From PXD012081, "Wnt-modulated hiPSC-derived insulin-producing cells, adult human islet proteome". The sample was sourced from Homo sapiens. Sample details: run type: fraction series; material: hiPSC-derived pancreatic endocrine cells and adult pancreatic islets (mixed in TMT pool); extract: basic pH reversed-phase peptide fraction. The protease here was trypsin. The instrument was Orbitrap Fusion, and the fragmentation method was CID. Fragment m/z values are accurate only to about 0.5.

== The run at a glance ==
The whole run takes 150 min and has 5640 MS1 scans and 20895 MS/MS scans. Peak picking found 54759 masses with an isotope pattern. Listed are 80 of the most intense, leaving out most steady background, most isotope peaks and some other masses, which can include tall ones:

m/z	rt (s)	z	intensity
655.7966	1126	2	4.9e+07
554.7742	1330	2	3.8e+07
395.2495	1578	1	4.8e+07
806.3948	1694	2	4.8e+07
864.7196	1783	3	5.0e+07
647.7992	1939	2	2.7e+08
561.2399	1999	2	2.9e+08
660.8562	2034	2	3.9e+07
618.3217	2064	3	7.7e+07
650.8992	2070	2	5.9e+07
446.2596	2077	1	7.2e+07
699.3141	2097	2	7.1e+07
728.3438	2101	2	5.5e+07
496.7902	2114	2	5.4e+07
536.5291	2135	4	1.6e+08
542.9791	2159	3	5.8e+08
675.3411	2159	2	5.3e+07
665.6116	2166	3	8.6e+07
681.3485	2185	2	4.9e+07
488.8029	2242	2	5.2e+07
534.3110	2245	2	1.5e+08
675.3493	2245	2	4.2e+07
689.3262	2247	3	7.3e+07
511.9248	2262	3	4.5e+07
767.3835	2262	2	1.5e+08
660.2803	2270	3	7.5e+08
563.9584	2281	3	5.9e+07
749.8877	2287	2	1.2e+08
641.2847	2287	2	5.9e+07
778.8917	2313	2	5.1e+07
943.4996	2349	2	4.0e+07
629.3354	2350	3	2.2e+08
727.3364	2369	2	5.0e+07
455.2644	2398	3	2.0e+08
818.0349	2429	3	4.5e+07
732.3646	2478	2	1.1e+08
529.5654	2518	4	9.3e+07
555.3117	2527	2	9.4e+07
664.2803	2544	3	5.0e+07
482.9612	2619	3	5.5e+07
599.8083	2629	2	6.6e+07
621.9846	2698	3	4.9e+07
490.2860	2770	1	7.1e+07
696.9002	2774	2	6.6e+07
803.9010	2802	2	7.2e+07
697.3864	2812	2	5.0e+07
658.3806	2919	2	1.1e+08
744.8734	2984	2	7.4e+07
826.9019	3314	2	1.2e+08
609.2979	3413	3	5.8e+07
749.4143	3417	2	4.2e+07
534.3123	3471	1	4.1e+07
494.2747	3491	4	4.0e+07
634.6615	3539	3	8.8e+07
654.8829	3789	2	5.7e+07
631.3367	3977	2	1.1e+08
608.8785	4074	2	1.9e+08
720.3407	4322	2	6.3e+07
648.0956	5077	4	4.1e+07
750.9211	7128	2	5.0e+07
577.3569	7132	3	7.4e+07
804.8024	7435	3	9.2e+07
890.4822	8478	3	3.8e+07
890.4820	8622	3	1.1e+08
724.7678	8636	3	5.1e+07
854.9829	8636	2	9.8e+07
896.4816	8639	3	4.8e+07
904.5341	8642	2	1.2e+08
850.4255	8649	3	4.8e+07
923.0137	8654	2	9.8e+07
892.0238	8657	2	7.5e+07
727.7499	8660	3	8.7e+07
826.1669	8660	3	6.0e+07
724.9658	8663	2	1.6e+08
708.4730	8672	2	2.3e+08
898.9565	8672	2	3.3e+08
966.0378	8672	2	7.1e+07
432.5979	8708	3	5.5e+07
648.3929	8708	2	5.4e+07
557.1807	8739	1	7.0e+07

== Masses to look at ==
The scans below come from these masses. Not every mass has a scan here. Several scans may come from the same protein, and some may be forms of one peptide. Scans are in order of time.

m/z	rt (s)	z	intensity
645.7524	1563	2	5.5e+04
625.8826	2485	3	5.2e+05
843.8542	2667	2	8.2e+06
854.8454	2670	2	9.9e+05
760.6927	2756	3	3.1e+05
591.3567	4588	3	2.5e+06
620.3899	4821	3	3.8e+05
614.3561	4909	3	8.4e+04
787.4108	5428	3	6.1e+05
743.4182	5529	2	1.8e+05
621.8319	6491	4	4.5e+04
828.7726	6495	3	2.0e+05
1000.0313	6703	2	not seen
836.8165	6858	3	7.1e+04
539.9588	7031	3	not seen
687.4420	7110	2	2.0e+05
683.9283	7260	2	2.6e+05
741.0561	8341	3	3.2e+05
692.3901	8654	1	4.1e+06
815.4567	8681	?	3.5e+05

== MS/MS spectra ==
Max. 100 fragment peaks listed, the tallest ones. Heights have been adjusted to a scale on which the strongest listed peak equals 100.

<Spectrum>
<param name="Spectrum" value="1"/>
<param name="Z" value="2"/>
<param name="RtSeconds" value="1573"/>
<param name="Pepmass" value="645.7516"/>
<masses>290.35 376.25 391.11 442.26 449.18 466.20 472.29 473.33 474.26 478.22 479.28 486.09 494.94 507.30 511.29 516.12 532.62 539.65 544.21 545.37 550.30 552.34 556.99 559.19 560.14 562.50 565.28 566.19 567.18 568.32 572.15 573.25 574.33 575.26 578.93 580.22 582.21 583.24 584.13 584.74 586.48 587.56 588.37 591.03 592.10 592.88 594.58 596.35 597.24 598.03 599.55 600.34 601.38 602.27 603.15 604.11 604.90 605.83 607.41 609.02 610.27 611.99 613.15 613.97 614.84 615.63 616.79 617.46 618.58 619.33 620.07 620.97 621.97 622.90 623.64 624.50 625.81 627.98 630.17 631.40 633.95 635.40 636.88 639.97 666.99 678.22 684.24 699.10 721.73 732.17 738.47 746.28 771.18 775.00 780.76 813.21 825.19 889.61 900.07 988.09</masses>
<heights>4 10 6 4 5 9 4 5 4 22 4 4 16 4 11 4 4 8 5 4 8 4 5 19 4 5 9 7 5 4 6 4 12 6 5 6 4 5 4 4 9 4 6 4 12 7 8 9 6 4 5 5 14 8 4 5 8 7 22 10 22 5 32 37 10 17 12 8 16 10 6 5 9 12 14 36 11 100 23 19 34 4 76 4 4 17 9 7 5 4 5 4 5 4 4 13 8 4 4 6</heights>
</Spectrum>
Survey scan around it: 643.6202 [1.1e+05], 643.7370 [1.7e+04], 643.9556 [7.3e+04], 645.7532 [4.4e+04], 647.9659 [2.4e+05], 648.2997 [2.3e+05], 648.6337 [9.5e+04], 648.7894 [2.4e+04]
Best hit: (+42.01)-MEYM(+15.99)AESTDR
Reliability: near certain
Source protein: 60S ribosomal export protein NMD3 (NMD3, Q96D46)
Marked peaks: 391.11 y3+ | 466.20 b3+ | 478.22 y4+ | 479.28 y4+ isotope | 494.94 y8++ | 559.19 y9++ | 613.15 b4+ | 636.88 parent-H2O++ | 678.22 y6+ | 684.24 b5+ | 813.21 b6+

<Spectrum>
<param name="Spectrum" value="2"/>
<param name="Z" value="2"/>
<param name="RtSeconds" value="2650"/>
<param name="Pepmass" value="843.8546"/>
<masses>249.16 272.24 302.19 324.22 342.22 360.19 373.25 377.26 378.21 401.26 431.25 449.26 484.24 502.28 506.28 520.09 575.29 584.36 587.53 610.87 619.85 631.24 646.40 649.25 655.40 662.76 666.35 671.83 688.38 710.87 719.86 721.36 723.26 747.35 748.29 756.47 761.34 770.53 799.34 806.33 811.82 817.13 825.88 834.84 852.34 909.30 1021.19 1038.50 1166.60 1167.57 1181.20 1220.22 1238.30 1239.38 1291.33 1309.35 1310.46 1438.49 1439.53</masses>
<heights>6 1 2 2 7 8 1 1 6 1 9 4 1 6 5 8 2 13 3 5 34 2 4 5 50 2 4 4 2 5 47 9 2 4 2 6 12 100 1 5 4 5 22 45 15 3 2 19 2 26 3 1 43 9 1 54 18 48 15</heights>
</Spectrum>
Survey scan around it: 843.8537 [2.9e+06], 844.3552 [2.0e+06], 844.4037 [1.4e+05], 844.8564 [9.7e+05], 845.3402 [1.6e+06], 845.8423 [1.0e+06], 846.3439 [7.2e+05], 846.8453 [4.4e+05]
Best hit: (+229.16)-FEC(+57.02)GEGEEAAETE
Reliability: near certain
Source protein: Elongation factor Ts, mitochondrial (TSFM, P43897)
Marked peaks: 249.16 y2+ | 360.19 y3-H2O+ | 378.21 y3+ | 431.25 y4-H2O+ | 449.26 y4+ | 502.28 y5-H2O+ | 506.28 b2+ | 520.09 y5+ | 631.24 y6-H2O+ | 649.25 y6+ | 666.35 b3+ | 723.26 b4+ | 834.84 parent-H2O++ | 852.34 b5+ | 909.30 b6+ | 1038.50 b7+ | 1167.57 b8+ | 1181.20 y11+ | 1238.30 b9+ | 1239.38 b9+ isotope | 1309.35 b10+ | 1438.49 b11+ | 1439.53 b11+ isotope

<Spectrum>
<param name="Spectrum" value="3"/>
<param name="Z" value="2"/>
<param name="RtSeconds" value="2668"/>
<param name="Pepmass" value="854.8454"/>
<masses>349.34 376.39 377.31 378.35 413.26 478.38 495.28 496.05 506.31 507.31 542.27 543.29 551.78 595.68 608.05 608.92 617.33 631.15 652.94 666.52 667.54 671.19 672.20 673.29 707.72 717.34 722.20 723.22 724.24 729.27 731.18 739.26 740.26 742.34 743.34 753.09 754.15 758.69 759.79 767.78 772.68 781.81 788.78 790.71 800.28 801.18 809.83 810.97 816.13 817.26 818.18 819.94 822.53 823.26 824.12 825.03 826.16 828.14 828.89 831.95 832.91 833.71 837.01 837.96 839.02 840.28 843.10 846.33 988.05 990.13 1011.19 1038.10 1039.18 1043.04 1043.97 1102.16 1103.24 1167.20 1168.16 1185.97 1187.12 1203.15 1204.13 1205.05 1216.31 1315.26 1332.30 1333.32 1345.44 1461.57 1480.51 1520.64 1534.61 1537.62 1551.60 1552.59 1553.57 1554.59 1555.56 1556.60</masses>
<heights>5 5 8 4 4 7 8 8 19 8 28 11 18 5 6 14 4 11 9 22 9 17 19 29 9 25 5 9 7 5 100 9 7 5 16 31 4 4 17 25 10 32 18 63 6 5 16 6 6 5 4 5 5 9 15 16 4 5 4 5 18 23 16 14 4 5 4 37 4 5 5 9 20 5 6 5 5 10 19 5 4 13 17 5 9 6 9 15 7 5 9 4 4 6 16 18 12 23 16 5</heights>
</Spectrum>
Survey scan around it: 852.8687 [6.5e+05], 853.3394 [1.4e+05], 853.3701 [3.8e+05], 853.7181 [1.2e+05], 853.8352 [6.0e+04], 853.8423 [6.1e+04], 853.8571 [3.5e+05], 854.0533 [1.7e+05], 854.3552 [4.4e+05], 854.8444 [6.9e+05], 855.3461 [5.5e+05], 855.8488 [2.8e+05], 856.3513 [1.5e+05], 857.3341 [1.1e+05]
Compared with scan 2, this peptide measures about 21.98 Da heavier. Recurring here: that scan's b2+, b3+ and b4+. Moved by the same mass: that scan's y5+ to 542.27, y6+ to 671.19.
Best hit: (+229.16)-FEC(+57.02)GEGEEAAETE, carrying a sodium ion in place of a proton (+21.982 Da) at an undetermined site
Reliability: very likely
Source protein: Elongation factor Ts, mitochondrial (TSFM, P43897)
Marked peaks: 349.34 a1+ | 377.31 b1+ | 478.38 a2+ | 506.31 b2+ | 507.31 b2+ isotope | 542.27 y5+ | 543.29 y5+ isotope | 666.52 b3+ | 667.54 b3+ isotope | 671.19 y6+ | 723.22 b4+ | 800.28 y7+ | 846.33 parent-H2O++ | 1332.30 y12+

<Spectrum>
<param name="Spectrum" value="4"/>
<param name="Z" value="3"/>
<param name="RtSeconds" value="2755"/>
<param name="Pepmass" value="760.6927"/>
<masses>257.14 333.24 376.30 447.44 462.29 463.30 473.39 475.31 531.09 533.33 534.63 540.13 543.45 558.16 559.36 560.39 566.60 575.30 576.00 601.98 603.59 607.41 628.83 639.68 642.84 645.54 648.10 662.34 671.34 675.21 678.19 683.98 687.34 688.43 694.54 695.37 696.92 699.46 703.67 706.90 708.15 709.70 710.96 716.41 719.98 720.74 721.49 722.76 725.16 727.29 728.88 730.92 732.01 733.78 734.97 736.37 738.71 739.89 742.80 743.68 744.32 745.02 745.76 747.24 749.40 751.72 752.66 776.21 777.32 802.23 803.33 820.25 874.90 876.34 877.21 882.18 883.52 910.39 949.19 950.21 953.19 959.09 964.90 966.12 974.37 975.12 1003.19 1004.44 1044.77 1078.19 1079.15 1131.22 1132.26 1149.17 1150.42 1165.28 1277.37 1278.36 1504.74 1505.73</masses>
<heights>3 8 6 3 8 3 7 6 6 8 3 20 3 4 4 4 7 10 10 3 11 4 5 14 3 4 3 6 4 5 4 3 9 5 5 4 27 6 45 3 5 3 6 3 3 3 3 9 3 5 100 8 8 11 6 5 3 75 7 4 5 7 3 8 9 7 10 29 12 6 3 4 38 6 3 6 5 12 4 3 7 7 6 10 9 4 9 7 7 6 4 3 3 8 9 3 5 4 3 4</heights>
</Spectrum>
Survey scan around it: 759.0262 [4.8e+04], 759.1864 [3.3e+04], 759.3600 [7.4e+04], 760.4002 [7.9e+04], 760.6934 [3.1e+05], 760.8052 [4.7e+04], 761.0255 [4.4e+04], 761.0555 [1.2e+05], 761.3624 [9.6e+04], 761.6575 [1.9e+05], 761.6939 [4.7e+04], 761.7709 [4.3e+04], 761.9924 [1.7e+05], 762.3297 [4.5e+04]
Best hit: (+229.16)-SELQDM(+15.99)EAQQVNEAESAR
Reliability: near certain
Source protein: Golgin subfamily A member 5 (GOLGA5, Q8TBA6)
Marked peaks: 333.24 y3+ | 462.29 y4+ | 463.30 y4+ isotope | 533.33 y5+ | 575.30 b8++ | 639.68 b9++ | 662.34 y6+ | 687.34 b4+ | 688.43 b4+ isotope | 703.67 b10++ | 739.89 y13++ | 752.66 b11++ | 776.21 y7+ | 777.32 y7+ isotope | 802.23 b5+ | 803.33 b5+ isotope | 874.90 b13++ | 910.39 b14++ | 974.37 b15++ | 1003.19 y9+ | 1277.37 b9+ | 1278.36 b9+ isotope | 1504.74 b11+ | 1505.73 b11+ isotope

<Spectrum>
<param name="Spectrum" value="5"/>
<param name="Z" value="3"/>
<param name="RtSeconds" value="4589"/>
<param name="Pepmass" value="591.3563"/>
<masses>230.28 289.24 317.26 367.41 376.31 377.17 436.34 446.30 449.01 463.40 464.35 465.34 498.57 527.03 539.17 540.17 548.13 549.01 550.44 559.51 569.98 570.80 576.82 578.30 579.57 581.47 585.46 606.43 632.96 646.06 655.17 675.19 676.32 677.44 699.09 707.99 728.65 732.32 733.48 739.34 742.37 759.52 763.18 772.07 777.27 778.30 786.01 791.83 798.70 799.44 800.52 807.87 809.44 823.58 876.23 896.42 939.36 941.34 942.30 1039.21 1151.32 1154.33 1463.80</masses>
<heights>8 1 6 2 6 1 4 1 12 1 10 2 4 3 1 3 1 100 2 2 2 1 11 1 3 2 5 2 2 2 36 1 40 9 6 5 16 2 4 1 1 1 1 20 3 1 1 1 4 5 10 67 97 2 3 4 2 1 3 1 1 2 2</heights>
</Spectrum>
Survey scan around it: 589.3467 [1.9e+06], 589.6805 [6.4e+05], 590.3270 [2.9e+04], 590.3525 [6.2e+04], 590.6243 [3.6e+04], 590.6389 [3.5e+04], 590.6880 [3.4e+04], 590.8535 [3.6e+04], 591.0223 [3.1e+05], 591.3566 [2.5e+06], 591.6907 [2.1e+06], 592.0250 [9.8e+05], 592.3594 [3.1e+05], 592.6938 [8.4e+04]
Best hit: (+229.16)-SFPDTVYK(+229.16)K(+229.16)
Reliability: near certain
Source protein: Dihydropyrimidinase-related protein 5 (DPYSL5, Q9BPU6)
Marked peaks: 317.26 b1+ | 367.41 y2++ | 376.31 y1+ | 377.17 y1+ isotope | 436.34 a2+ | 449.01 y3++ | 464.35 b2+ | 465.34 b2+ isotope | 498.57 y4++ | 549.01 y5++ | 585.46 parent-H2O+++ | 655.17 y7++ | 676.32 b4+ | 677.44 b4+ isotope | 699.09 b8++ | 728.65 y8++ | 733.48 y2+ | 777.27 b5+ | 778.30 b5+ isotope | 876.23 b6+ | 896.42 y3+

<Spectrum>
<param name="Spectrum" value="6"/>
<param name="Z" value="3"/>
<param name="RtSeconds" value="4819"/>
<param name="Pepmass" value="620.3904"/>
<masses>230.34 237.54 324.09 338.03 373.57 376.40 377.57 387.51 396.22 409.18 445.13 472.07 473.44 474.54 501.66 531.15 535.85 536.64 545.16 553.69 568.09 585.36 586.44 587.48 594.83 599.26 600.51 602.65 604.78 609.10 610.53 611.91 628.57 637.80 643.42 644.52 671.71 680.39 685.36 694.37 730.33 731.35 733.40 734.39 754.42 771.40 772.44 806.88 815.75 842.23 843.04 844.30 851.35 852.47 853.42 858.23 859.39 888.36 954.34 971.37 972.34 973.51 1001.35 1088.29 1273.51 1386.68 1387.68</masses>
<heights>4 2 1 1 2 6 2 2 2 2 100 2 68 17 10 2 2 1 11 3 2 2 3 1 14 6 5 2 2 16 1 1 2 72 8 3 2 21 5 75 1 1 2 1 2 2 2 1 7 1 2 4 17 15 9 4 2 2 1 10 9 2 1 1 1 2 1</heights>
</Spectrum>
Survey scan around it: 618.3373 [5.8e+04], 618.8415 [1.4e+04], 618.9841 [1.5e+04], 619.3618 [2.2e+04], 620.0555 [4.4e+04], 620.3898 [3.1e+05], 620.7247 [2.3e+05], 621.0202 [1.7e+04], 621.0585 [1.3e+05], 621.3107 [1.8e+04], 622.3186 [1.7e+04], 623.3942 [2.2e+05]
Best hit: (+229.16)-SK(+229.16)VDISQGIPK(+229.16)
Reliability: near certain
Source protein: 60S ribosomal export protein NMD3 (NMD3, Q96D46)
Marked peaks: 376.40 y1+ | 377.57 y1+ isotope | 387.51 b3++ | 445.13 b4++ | 473.44 y2+ | 474.54 y2+ isotope | 501.66 b5++ | 545.16 b6++ | 586.44 y3+ | 587.48 y3+ isotope | 609.10 b7++ | 637.80 b8++ | 643.42 y4+ | 644.52 y4+ isotope | 694.37 b9++ | 771.40 y5+ | 971.37 y7+

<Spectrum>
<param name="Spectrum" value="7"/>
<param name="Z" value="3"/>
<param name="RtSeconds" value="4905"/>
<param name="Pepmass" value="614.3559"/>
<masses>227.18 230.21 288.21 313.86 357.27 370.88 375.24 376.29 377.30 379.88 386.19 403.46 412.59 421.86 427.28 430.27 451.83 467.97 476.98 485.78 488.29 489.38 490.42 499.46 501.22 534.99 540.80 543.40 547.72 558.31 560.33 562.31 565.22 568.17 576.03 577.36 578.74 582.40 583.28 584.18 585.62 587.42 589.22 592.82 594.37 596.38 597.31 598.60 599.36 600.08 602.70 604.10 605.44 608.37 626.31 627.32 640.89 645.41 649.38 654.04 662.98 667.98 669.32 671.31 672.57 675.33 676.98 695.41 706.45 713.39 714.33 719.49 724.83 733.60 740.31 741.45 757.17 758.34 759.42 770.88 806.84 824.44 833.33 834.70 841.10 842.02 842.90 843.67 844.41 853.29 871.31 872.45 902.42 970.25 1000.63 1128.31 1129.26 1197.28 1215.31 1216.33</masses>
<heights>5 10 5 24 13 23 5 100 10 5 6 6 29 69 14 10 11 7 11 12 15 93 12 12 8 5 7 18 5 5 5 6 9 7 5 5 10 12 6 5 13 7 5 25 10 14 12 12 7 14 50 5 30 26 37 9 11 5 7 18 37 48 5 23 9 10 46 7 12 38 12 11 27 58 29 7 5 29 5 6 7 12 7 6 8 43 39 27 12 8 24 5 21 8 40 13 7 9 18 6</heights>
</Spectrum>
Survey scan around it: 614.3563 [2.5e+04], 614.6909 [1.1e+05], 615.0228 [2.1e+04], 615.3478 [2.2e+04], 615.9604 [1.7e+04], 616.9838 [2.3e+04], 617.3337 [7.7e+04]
Best hit: (+229.16)-AELQSLEQSHLK(+229.16)
Reliability: near certain
Source protein: RB1-inducible coiled-coil protein 1 (RB1CC1, Q8TDY2)
Marked peaks: 313.86 y3++ | 357.27 y4++ | 376.29 y1+ | 377.30 y1+ isotope | 427.28 b6-H2O++ | 430.27 b2+ | 485.78 y6++ | 489.38 y2+ | 490.42 y2+ isotope | 501.22 b7++ | 543.40 b3+ | 565.22 b8++ | 626.31 y3+ | 627.32 y3+ isotope | 667.98 b10-H2O++ | 671.31 b4+ | 676.98 b10++ | 695.41 y4-H2O+ | 706.45 y10++ | 713.39 y4+ | 714.33 y4+ isotope | 733.60 b11++ | 740.31 b5-H2O+ | 741.45 b5-H2O+ isotope | 758.34 b5+ | 759.42 b5+ isotope | 770.88 y11++ | 824.44 y5-NH3+ | 871.31 b6+ | 872.45 b6+ isotope | 1000.63 b7+

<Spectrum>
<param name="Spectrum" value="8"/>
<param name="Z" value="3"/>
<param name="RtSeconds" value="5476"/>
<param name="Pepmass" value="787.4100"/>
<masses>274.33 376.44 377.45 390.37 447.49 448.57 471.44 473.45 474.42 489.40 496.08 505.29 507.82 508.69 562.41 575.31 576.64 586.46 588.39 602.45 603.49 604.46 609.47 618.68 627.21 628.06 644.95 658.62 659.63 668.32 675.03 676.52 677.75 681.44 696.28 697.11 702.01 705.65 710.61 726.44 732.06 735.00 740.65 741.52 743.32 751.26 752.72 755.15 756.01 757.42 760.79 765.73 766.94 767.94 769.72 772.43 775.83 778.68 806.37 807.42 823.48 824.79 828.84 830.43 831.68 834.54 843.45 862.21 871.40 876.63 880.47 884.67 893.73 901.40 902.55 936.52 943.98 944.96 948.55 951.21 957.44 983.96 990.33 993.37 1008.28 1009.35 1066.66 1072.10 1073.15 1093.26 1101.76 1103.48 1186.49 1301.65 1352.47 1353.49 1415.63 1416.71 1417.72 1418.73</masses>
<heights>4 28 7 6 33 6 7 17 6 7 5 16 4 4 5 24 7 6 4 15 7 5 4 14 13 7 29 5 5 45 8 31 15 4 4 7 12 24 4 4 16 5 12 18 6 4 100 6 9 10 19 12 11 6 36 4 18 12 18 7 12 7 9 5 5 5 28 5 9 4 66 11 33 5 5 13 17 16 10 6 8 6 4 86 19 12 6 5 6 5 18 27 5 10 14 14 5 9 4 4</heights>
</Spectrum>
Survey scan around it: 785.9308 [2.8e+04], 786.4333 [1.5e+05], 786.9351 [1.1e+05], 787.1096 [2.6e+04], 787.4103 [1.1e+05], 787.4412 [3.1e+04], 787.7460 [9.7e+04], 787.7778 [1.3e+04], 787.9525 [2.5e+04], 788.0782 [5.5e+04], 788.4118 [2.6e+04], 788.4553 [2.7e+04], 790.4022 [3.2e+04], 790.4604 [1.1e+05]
Best hit: (+229.16)-AAVN(+0.98)GYSGSDTVGAGFTQAK(+229.16)
Reliability: very likely
Source protein: Heat shock 70 kDa protein 12A (HSPA12A, O43301)
Marked peaks: 376.44 y1+ | 377.45 y1+ isotope | 447.49 y2+ | 448.57 y2+ isotope | 471.44 b3+ | 575.31 y3+ | 586.46 b4+ | 627.21 b11++ | 676.52 y4+ | 705.65 b13++ | 732.06 b14-H2O++ | 769.72 b15++ | 806.37 b6+ | 807.42 b6+ isotope | 823.48 y5+ | 880.47 y6+ | 884.67 b17-H2O++ | 893.73 b17++ | 936.52 y17-H2O++ | 948.55 b18-H2O++ | 957.44 b18++ | 993.37 b19++

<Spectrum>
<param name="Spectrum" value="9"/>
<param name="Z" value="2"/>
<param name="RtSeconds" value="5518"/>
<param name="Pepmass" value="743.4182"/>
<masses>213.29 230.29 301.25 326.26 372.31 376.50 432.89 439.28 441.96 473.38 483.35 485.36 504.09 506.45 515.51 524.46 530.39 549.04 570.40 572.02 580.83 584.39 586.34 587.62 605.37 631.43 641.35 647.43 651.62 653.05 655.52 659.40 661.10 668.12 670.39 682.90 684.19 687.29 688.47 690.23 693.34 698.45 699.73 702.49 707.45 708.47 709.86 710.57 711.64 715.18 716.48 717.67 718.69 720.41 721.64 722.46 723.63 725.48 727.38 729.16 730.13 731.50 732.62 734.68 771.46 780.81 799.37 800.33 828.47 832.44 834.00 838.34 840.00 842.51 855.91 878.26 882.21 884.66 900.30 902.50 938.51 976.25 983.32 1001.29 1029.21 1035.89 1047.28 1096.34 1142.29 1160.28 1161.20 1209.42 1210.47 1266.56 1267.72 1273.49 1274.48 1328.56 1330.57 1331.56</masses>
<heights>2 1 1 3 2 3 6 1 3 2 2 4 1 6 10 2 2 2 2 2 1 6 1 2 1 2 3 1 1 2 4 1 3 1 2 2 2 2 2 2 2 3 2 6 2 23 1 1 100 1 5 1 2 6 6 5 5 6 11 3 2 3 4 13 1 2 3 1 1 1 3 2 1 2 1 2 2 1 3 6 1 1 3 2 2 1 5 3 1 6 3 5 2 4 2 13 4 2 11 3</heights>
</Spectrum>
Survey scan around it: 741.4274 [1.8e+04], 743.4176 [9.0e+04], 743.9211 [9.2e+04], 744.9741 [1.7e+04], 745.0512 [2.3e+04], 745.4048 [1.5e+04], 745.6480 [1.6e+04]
Best hit: (+229.16)-AALVGGTTM(+15.99)IIGH
Reliability: near certain
Source protein: Dihydropyrimidinase-related protein 5 (DPYSL5, Q9BPU6)
Marked peaks: 485.36 b3+ | 641.35 b5+ | 698.45 b6+ | 799.37 b7+ | 800.33 b7+ isotope | 882.21 b8-H2O+ | 900.30 b8+ | 983.32 y10-H2O+ | 1001.29 y10+ | 1047.28 b9+ | 1096.34 y11-H2O+ | 1273.49 b11+ | 1274.48 b11+ isotope | 1330.57 b12+ | 1331.56 b12+ isotope

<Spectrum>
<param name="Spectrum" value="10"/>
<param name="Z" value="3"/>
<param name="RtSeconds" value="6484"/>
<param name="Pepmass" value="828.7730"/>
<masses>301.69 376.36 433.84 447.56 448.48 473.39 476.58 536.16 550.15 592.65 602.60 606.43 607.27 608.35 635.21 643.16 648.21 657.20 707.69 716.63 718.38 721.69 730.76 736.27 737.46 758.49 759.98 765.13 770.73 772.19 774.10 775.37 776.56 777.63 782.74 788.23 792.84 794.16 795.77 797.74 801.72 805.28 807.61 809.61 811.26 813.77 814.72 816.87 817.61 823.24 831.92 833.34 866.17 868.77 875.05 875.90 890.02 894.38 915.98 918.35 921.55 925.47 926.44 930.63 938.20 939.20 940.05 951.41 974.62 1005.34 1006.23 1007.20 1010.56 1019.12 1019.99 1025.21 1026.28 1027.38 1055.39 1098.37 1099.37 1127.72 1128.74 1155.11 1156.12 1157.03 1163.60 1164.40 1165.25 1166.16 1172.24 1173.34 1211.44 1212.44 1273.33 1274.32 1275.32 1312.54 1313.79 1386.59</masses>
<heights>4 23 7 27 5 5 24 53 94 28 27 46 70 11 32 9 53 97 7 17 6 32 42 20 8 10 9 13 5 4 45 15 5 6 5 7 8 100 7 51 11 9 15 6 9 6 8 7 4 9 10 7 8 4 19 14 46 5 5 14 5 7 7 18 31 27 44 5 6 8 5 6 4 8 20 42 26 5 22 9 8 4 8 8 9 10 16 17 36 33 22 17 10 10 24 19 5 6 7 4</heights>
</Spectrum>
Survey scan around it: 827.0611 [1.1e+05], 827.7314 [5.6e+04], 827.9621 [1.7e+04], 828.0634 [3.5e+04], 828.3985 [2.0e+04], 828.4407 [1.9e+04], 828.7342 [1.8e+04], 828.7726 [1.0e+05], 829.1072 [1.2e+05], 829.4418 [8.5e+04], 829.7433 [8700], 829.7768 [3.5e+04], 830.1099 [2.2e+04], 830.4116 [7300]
Best hit: (+229.16)-SK(+229.16)GYGFITFSDSEC(+57.02)AK(+229.16)
Reliability: near certain
Source protein: RNA-binding protein 39 (RBM39, Q14498)
Marked peaks: 447.56 b4++ | 550.15 b6++ | 606.43 b7++ | 607.27 y3+ | 608.35 y3+ isotope | 657.20 b8++ or b2-NH3+ | 730.76 b9++ | 736.27 y4+ | 737.46 y4+ isotope | 774.10 b10++ | 795.77 y12++ | 805.28 y5-H2O+ | 823.24 y5+ | 875.05 b12++ | 894.38 b4+ | 938.20 y6+ | 951.41 b5+ | 1007.20 y7-H2O+ | 1025.21 y7+ | 1026.28 y7+ isotope | 1055.39 b15++ | 1098.37 b6+ | 1172.24 y8+ | 1173.34 y8+ isotope | 1211.44 b7+ | 1273.33 y9+ | 1274.32 y9+ isotope | 1312.54 b8+ | 1386.59 y10+

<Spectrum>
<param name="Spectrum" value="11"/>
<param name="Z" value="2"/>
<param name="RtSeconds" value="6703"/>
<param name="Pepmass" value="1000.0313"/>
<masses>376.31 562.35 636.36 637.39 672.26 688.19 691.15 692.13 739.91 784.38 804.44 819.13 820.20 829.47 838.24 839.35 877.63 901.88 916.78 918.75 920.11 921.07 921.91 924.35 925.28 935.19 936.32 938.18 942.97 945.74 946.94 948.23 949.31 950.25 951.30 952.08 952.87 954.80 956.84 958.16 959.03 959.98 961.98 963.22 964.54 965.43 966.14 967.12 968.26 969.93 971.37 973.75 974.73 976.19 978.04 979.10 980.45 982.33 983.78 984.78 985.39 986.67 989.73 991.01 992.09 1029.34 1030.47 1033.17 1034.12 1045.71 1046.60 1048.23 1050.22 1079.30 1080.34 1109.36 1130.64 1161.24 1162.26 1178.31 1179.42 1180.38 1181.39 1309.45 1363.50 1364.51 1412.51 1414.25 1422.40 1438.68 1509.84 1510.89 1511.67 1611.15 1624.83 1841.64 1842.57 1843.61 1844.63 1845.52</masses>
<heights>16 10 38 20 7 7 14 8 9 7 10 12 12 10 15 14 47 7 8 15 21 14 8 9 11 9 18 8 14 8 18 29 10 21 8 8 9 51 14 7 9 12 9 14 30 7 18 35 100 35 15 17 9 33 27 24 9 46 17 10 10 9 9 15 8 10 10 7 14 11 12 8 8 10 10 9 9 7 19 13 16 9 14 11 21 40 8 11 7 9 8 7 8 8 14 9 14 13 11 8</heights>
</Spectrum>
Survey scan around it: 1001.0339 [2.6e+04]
Best hit: (+229.16)-C(+57.02)TAEQTLQSDFLK(+229.16)
Reliability: very likely
Source protein: Cyclin-dependent kinase 12 (CDK12, Q9NYV4)
Marked peaks: 376.31 y1+ | 562.35 b3+ | 636.36 y3+ | 637.39 y3+ isotope | 691.15 b4+ | 692.13 b4+ isotope | 819.13 b5+ | 838.24 y5+ | 991.01 parent-H2O++ | 1033.17 b7+ | 1079.30 y7+ | 1161.24 b8+ | 1363.50 b10+

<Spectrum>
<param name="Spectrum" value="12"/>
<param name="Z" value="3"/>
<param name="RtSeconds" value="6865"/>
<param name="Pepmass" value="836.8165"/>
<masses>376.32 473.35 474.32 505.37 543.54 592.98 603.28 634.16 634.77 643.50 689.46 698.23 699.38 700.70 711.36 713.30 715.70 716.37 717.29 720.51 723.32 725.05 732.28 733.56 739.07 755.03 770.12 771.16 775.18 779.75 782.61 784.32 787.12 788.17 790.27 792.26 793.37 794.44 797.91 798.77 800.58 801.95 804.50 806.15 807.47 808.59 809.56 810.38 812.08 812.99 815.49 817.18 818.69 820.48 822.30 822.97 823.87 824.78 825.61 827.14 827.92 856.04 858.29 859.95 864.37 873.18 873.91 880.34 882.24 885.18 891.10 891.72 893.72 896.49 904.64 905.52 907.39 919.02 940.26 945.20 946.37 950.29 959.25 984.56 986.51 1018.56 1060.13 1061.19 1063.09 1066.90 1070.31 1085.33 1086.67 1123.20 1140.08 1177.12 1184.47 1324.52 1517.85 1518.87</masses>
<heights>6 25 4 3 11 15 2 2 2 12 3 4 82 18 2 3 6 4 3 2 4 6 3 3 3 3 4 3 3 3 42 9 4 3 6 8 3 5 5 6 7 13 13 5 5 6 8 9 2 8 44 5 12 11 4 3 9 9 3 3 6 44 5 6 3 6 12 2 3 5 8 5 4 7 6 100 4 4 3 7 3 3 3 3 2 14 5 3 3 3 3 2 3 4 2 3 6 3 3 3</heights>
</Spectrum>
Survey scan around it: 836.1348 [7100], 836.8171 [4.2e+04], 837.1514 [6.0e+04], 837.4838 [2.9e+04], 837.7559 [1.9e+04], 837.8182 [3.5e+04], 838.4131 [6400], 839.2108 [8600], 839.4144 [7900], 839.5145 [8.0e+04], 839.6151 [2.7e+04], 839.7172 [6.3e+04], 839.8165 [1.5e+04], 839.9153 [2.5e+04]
Best hit: (+229.16)-K(+229.16)GINTLVTYDM(+15.99)VPEPK(+229.16)
Reliability: near certain
Source protein: Cytochrome c oxidase subunit 5A, mitochondrial (COX5A, P20674)
Marked peaks: 376.32 y1+ | 473.35 y2+ | 474.32 y2+ isotope | 543.54 b6++ | 592.98 b7++ | 643.50 b8++ | 699.38 y4+ | 782.61 b10++ | 810.38 y12-H2O++ | 856.04 b11++ | 905.52 b12++ | 1018.56 b14++ | 1324.52 y9+

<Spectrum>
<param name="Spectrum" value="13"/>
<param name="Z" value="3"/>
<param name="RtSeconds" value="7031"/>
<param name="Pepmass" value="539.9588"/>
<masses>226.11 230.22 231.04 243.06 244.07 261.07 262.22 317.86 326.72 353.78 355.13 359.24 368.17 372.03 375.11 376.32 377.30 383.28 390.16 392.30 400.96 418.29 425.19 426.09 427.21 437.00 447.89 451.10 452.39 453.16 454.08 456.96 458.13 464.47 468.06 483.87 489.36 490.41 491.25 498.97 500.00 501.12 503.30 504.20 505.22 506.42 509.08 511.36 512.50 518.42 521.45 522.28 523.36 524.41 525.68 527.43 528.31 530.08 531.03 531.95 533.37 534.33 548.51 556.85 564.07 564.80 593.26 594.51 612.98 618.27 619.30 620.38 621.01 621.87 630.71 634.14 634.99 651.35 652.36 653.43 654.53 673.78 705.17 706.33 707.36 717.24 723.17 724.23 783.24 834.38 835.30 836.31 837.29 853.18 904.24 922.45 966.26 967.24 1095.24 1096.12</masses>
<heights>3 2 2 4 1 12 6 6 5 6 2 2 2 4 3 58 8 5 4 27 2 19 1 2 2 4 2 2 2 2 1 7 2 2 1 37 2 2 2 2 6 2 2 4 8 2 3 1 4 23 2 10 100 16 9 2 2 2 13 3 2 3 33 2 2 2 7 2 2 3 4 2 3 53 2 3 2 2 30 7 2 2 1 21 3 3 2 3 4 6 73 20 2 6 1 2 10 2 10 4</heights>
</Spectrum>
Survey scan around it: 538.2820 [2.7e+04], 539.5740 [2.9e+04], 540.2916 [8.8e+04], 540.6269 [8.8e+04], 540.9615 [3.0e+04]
Best hit: (+229.16)-EAYLEMEFK(+229.16)
Reliability: near certain
Source protein: Zinc finger protein 638 (ZNF638, Q14966)
Marked peaks: 376.32 y1+ | 377.30 y1+ isotope | 392.30 y4++ | 418.29 b5++ | 483.87 b6++ | 523.36 y2+ | 524.41 y2+ isotope | 548.51 b7++ | 593.26 b3+ | 621.87 b8++ | 652.36 y3+ | 653.43 y3+ isotope | 706.33 b4+ | 707.36 b4+ isotope | 783.24 y4+ | 835.30 b5+ | 836.31 b5+ isotope | 966.26 b6+ | 967.24 b6+ isotope | 1095.24 b7+ | 1096.12 b7+ isotope

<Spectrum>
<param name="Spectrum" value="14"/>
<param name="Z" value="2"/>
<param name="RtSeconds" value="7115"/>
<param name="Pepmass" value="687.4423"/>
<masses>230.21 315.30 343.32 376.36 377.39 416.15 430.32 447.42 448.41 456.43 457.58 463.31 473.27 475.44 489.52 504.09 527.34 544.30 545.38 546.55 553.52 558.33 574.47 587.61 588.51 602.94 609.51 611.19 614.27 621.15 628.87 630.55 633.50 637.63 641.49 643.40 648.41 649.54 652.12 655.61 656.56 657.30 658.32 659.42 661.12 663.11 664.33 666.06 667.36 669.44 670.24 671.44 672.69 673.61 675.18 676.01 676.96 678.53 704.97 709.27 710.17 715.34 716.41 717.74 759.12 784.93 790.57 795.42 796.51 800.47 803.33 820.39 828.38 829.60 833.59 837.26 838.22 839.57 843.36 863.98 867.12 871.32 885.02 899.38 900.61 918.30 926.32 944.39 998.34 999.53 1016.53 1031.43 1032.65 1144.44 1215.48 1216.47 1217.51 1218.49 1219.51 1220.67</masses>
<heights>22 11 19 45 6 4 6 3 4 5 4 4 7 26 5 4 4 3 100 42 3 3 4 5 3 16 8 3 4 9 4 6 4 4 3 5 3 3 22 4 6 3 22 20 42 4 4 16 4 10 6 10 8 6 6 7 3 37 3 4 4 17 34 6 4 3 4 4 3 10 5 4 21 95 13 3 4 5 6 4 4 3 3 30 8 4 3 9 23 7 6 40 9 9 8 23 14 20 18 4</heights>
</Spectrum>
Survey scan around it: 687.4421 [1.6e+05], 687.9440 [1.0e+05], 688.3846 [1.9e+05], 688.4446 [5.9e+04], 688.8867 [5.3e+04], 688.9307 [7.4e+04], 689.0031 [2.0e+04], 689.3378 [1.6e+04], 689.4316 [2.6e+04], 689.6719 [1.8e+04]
Best hit: (+229.16)-ISDLGLAVK(+229.16)
Reliability: near certain
Source protein: G protein-coupled receptor kinase 5 (GRK5, P34947)
Marked peaks: 315.30 a1+ | 343.32 b1+ | 376.36 y1+ | 377.39 y1+ isotope | 430.32 b2+ | 475.44 y2+ | 527.34 b3-H2O+ | 545.38 b3+ | 546.55 b3+ isotope | 658.32 b4+ | 678.53 parent-H2O++ | 715.34 b5+ | 716.41 y5+ | 800.47 a6+ | 828.38 b6+ | 829.60 y6+ | 899.38 b7+ | 944.39 y7+ | 998.34 b8+ | 999.53 b8+ isotope | 1031.43 y8+

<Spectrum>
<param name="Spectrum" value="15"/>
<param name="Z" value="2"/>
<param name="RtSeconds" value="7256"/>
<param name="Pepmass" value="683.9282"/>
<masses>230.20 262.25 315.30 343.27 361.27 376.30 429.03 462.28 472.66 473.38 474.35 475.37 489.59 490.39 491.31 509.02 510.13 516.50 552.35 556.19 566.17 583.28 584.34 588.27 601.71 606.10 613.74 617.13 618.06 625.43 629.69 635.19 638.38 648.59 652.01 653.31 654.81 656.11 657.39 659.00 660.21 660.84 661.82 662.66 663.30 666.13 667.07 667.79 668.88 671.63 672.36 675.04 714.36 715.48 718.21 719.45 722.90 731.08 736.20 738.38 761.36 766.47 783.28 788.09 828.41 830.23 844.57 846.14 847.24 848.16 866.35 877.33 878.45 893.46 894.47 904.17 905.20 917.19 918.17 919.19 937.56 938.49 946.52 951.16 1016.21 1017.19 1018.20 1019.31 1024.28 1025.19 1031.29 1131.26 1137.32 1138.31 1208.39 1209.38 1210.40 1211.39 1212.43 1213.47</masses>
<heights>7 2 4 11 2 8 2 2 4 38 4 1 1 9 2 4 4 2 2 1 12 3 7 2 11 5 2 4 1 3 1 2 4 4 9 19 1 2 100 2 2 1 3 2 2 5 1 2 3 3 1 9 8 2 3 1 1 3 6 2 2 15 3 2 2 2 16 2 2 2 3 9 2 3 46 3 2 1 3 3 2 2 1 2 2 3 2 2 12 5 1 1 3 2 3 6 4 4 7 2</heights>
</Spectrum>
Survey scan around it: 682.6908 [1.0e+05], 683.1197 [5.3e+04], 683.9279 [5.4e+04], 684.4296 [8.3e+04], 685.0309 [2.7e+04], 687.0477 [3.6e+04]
Best hit: (+229.16)-LFYLQPK(+229.16)
Reliability: near certain
Source protein: Lysosomal cobalamin transporter ABCD4 (ABCD4, O14678)
Marked peaks: 315.30 a1+ | 343.27 b1+ | 376.30 y1+ | 473.38 y2+ | 474.35 y2+ isotope | 490.39 b2+ | 491.31 b2+ isotope | 583.28 y3-H2O+ | 584.34 y3-NH3+ | 601.71 y3+ | 625.43 a3+ | 653.31 b3+ | 675.04 parent-H2O++ | 714.36 y4+ | 715.48 y4+ isotope | 766.47 b4+ | 877.33 y5+ or b5-NH3+ | 894.47 b5+

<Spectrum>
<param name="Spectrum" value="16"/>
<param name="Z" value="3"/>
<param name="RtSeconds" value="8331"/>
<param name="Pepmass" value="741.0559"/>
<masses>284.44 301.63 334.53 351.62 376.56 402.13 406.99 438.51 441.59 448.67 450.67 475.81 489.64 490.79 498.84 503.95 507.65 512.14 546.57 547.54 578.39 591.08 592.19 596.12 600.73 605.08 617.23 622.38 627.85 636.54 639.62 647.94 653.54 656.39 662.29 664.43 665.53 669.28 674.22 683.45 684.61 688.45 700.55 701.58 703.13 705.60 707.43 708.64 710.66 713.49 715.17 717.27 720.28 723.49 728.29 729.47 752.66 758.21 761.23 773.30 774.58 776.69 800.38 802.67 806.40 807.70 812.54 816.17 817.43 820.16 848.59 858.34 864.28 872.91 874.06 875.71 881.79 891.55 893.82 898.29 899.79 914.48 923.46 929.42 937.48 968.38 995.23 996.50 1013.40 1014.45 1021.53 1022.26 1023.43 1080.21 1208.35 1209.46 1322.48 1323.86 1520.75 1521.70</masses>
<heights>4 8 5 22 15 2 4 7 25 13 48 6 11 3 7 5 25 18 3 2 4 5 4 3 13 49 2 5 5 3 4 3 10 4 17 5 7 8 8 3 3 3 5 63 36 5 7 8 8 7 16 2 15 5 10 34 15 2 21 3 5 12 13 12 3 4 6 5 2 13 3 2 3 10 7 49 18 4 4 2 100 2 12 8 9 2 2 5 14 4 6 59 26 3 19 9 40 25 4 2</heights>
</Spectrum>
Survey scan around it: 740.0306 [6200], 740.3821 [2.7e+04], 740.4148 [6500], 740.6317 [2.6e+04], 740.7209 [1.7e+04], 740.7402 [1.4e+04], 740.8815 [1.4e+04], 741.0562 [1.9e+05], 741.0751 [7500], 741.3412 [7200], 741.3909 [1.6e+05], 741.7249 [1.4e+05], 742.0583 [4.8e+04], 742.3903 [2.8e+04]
Best hit: (+229.16)-TDNSEVFWNPTPDIK(+229.16)
Reliability: near certain
Source protein: Oxysterol-binding protein-related protein 8 (OSBPL8, Q9BZF1)
Marked peaks: 351.62 y4++ | 450.67 y6++ | 507.65 y7++ | 512.14 b7++ | 600.73 y8++ | 605.08 b8++ | 662.29 b9++ | 683.45 y4-H2O+ | 701.58 y4+ | 723.49 y10++ | 761.23 b11++ | 800.38 b12-H2O++ | 802.67 y5+ | 875.71 b6+ | 899.79 y6+ | 923.46 b14++ | 1013.40 y7+ | 1014.45 y7+ isotope | 1022.26 b7+ | 1023.43 b7+ isotope | 1208.35 b8+ | 1209.46 b8+ isotope | 1322.48 b9+ | 1520.75 b11+ | 1521.70 b11+ isotope

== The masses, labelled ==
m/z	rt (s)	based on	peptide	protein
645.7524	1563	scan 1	(+42.01)-MEYM(+15.99)AESTDR	NMD3
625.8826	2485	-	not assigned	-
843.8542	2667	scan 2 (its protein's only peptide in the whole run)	(+229.16)-FEC(+57.02)GEGEEAAETE	TSFM (rests on one peptide)
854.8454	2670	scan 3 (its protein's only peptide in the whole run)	(+229.16)-FEC(+57.02)GEGEEAAETE + a sodium ion in place of a proton (+21.982 Da) (site open)	TSFM (rests on one peptide)
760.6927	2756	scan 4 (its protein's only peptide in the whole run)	(+229.16)-SELQDM(+15.99)EAQQVNEAESAR	GOLGA5 (rests on one peptide)
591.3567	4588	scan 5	(+229.16)-SFPDTVYK(+229.16)K(+229.16)	DPYSL5
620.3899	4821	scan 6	(+229.16)-SK(+229.16)VDISQGIPK(+229.16)	NMD3
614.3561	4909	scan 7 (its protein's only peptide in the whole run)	(+229.16)-AELQSLEQSHLK(+229.16)	RB1CC1 (rests on one peptide)
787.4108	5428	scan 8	(+229.16)-AAVN(+0.98)GYSGSDTVGAGFTQAK(+229.16)	HSPA12A
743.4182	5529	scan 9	(+229.16)-AALVGGTTM(+15.99)IIGH	DPYSL5
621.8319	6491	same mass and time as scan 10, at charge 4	(+229.16)-SK(+229.16)GYGFITFSDSEC(+57.02)AK(+229.16)	RBM39
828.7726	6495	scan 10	(+229.16)-SK(+229.16)GYGFITFSDSEC(+57.02)AK(+229.16)	RBM39
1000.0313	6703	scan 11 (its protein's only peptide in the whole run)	(+229.16)-C(+57.02)TAEQTLQSDFLK(+229.16)	CDK12 (rests on one peptide)
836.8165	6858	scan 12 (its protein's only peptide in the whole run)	(+229.16)-K(+229.16)GINTLVTYDM(+15.99)VPEPK(+229.16)	COX5A (rests on one peptide)
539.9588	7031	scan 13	(+229.16)-EAYLEMEFK(+229.16)	ZNF638
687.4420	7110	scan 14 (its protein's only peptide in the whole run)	(+229.16)-ISDLGLAVK(+229.16)	GRK5 (rests on one peptide)
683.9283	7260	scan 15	(+229.16)-LFYLQPK(+229.16)	ABCD4
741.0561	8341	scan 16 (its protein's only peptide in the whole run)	(+229.16)-TDNSEVFWNPTPDIK(+229.16)	OSBPL8 (rests on one peptide)
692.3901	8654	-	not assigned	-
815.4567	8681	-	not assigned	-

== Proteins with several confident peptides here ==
- Scans 1 and 6: 2 peptides of 60S ribosomal export protein NMD3 (NMD3, Q96D46). These scans cover residues 1-10 and 38-48 of its 503 residues.
- Scans 5 and 9: 2 peptides of Dihydropyrimidinase-related protein 5 (DPYSL5, Q9BPU6). These scans cover residues 88-100 and 466-474 of its 564 residues.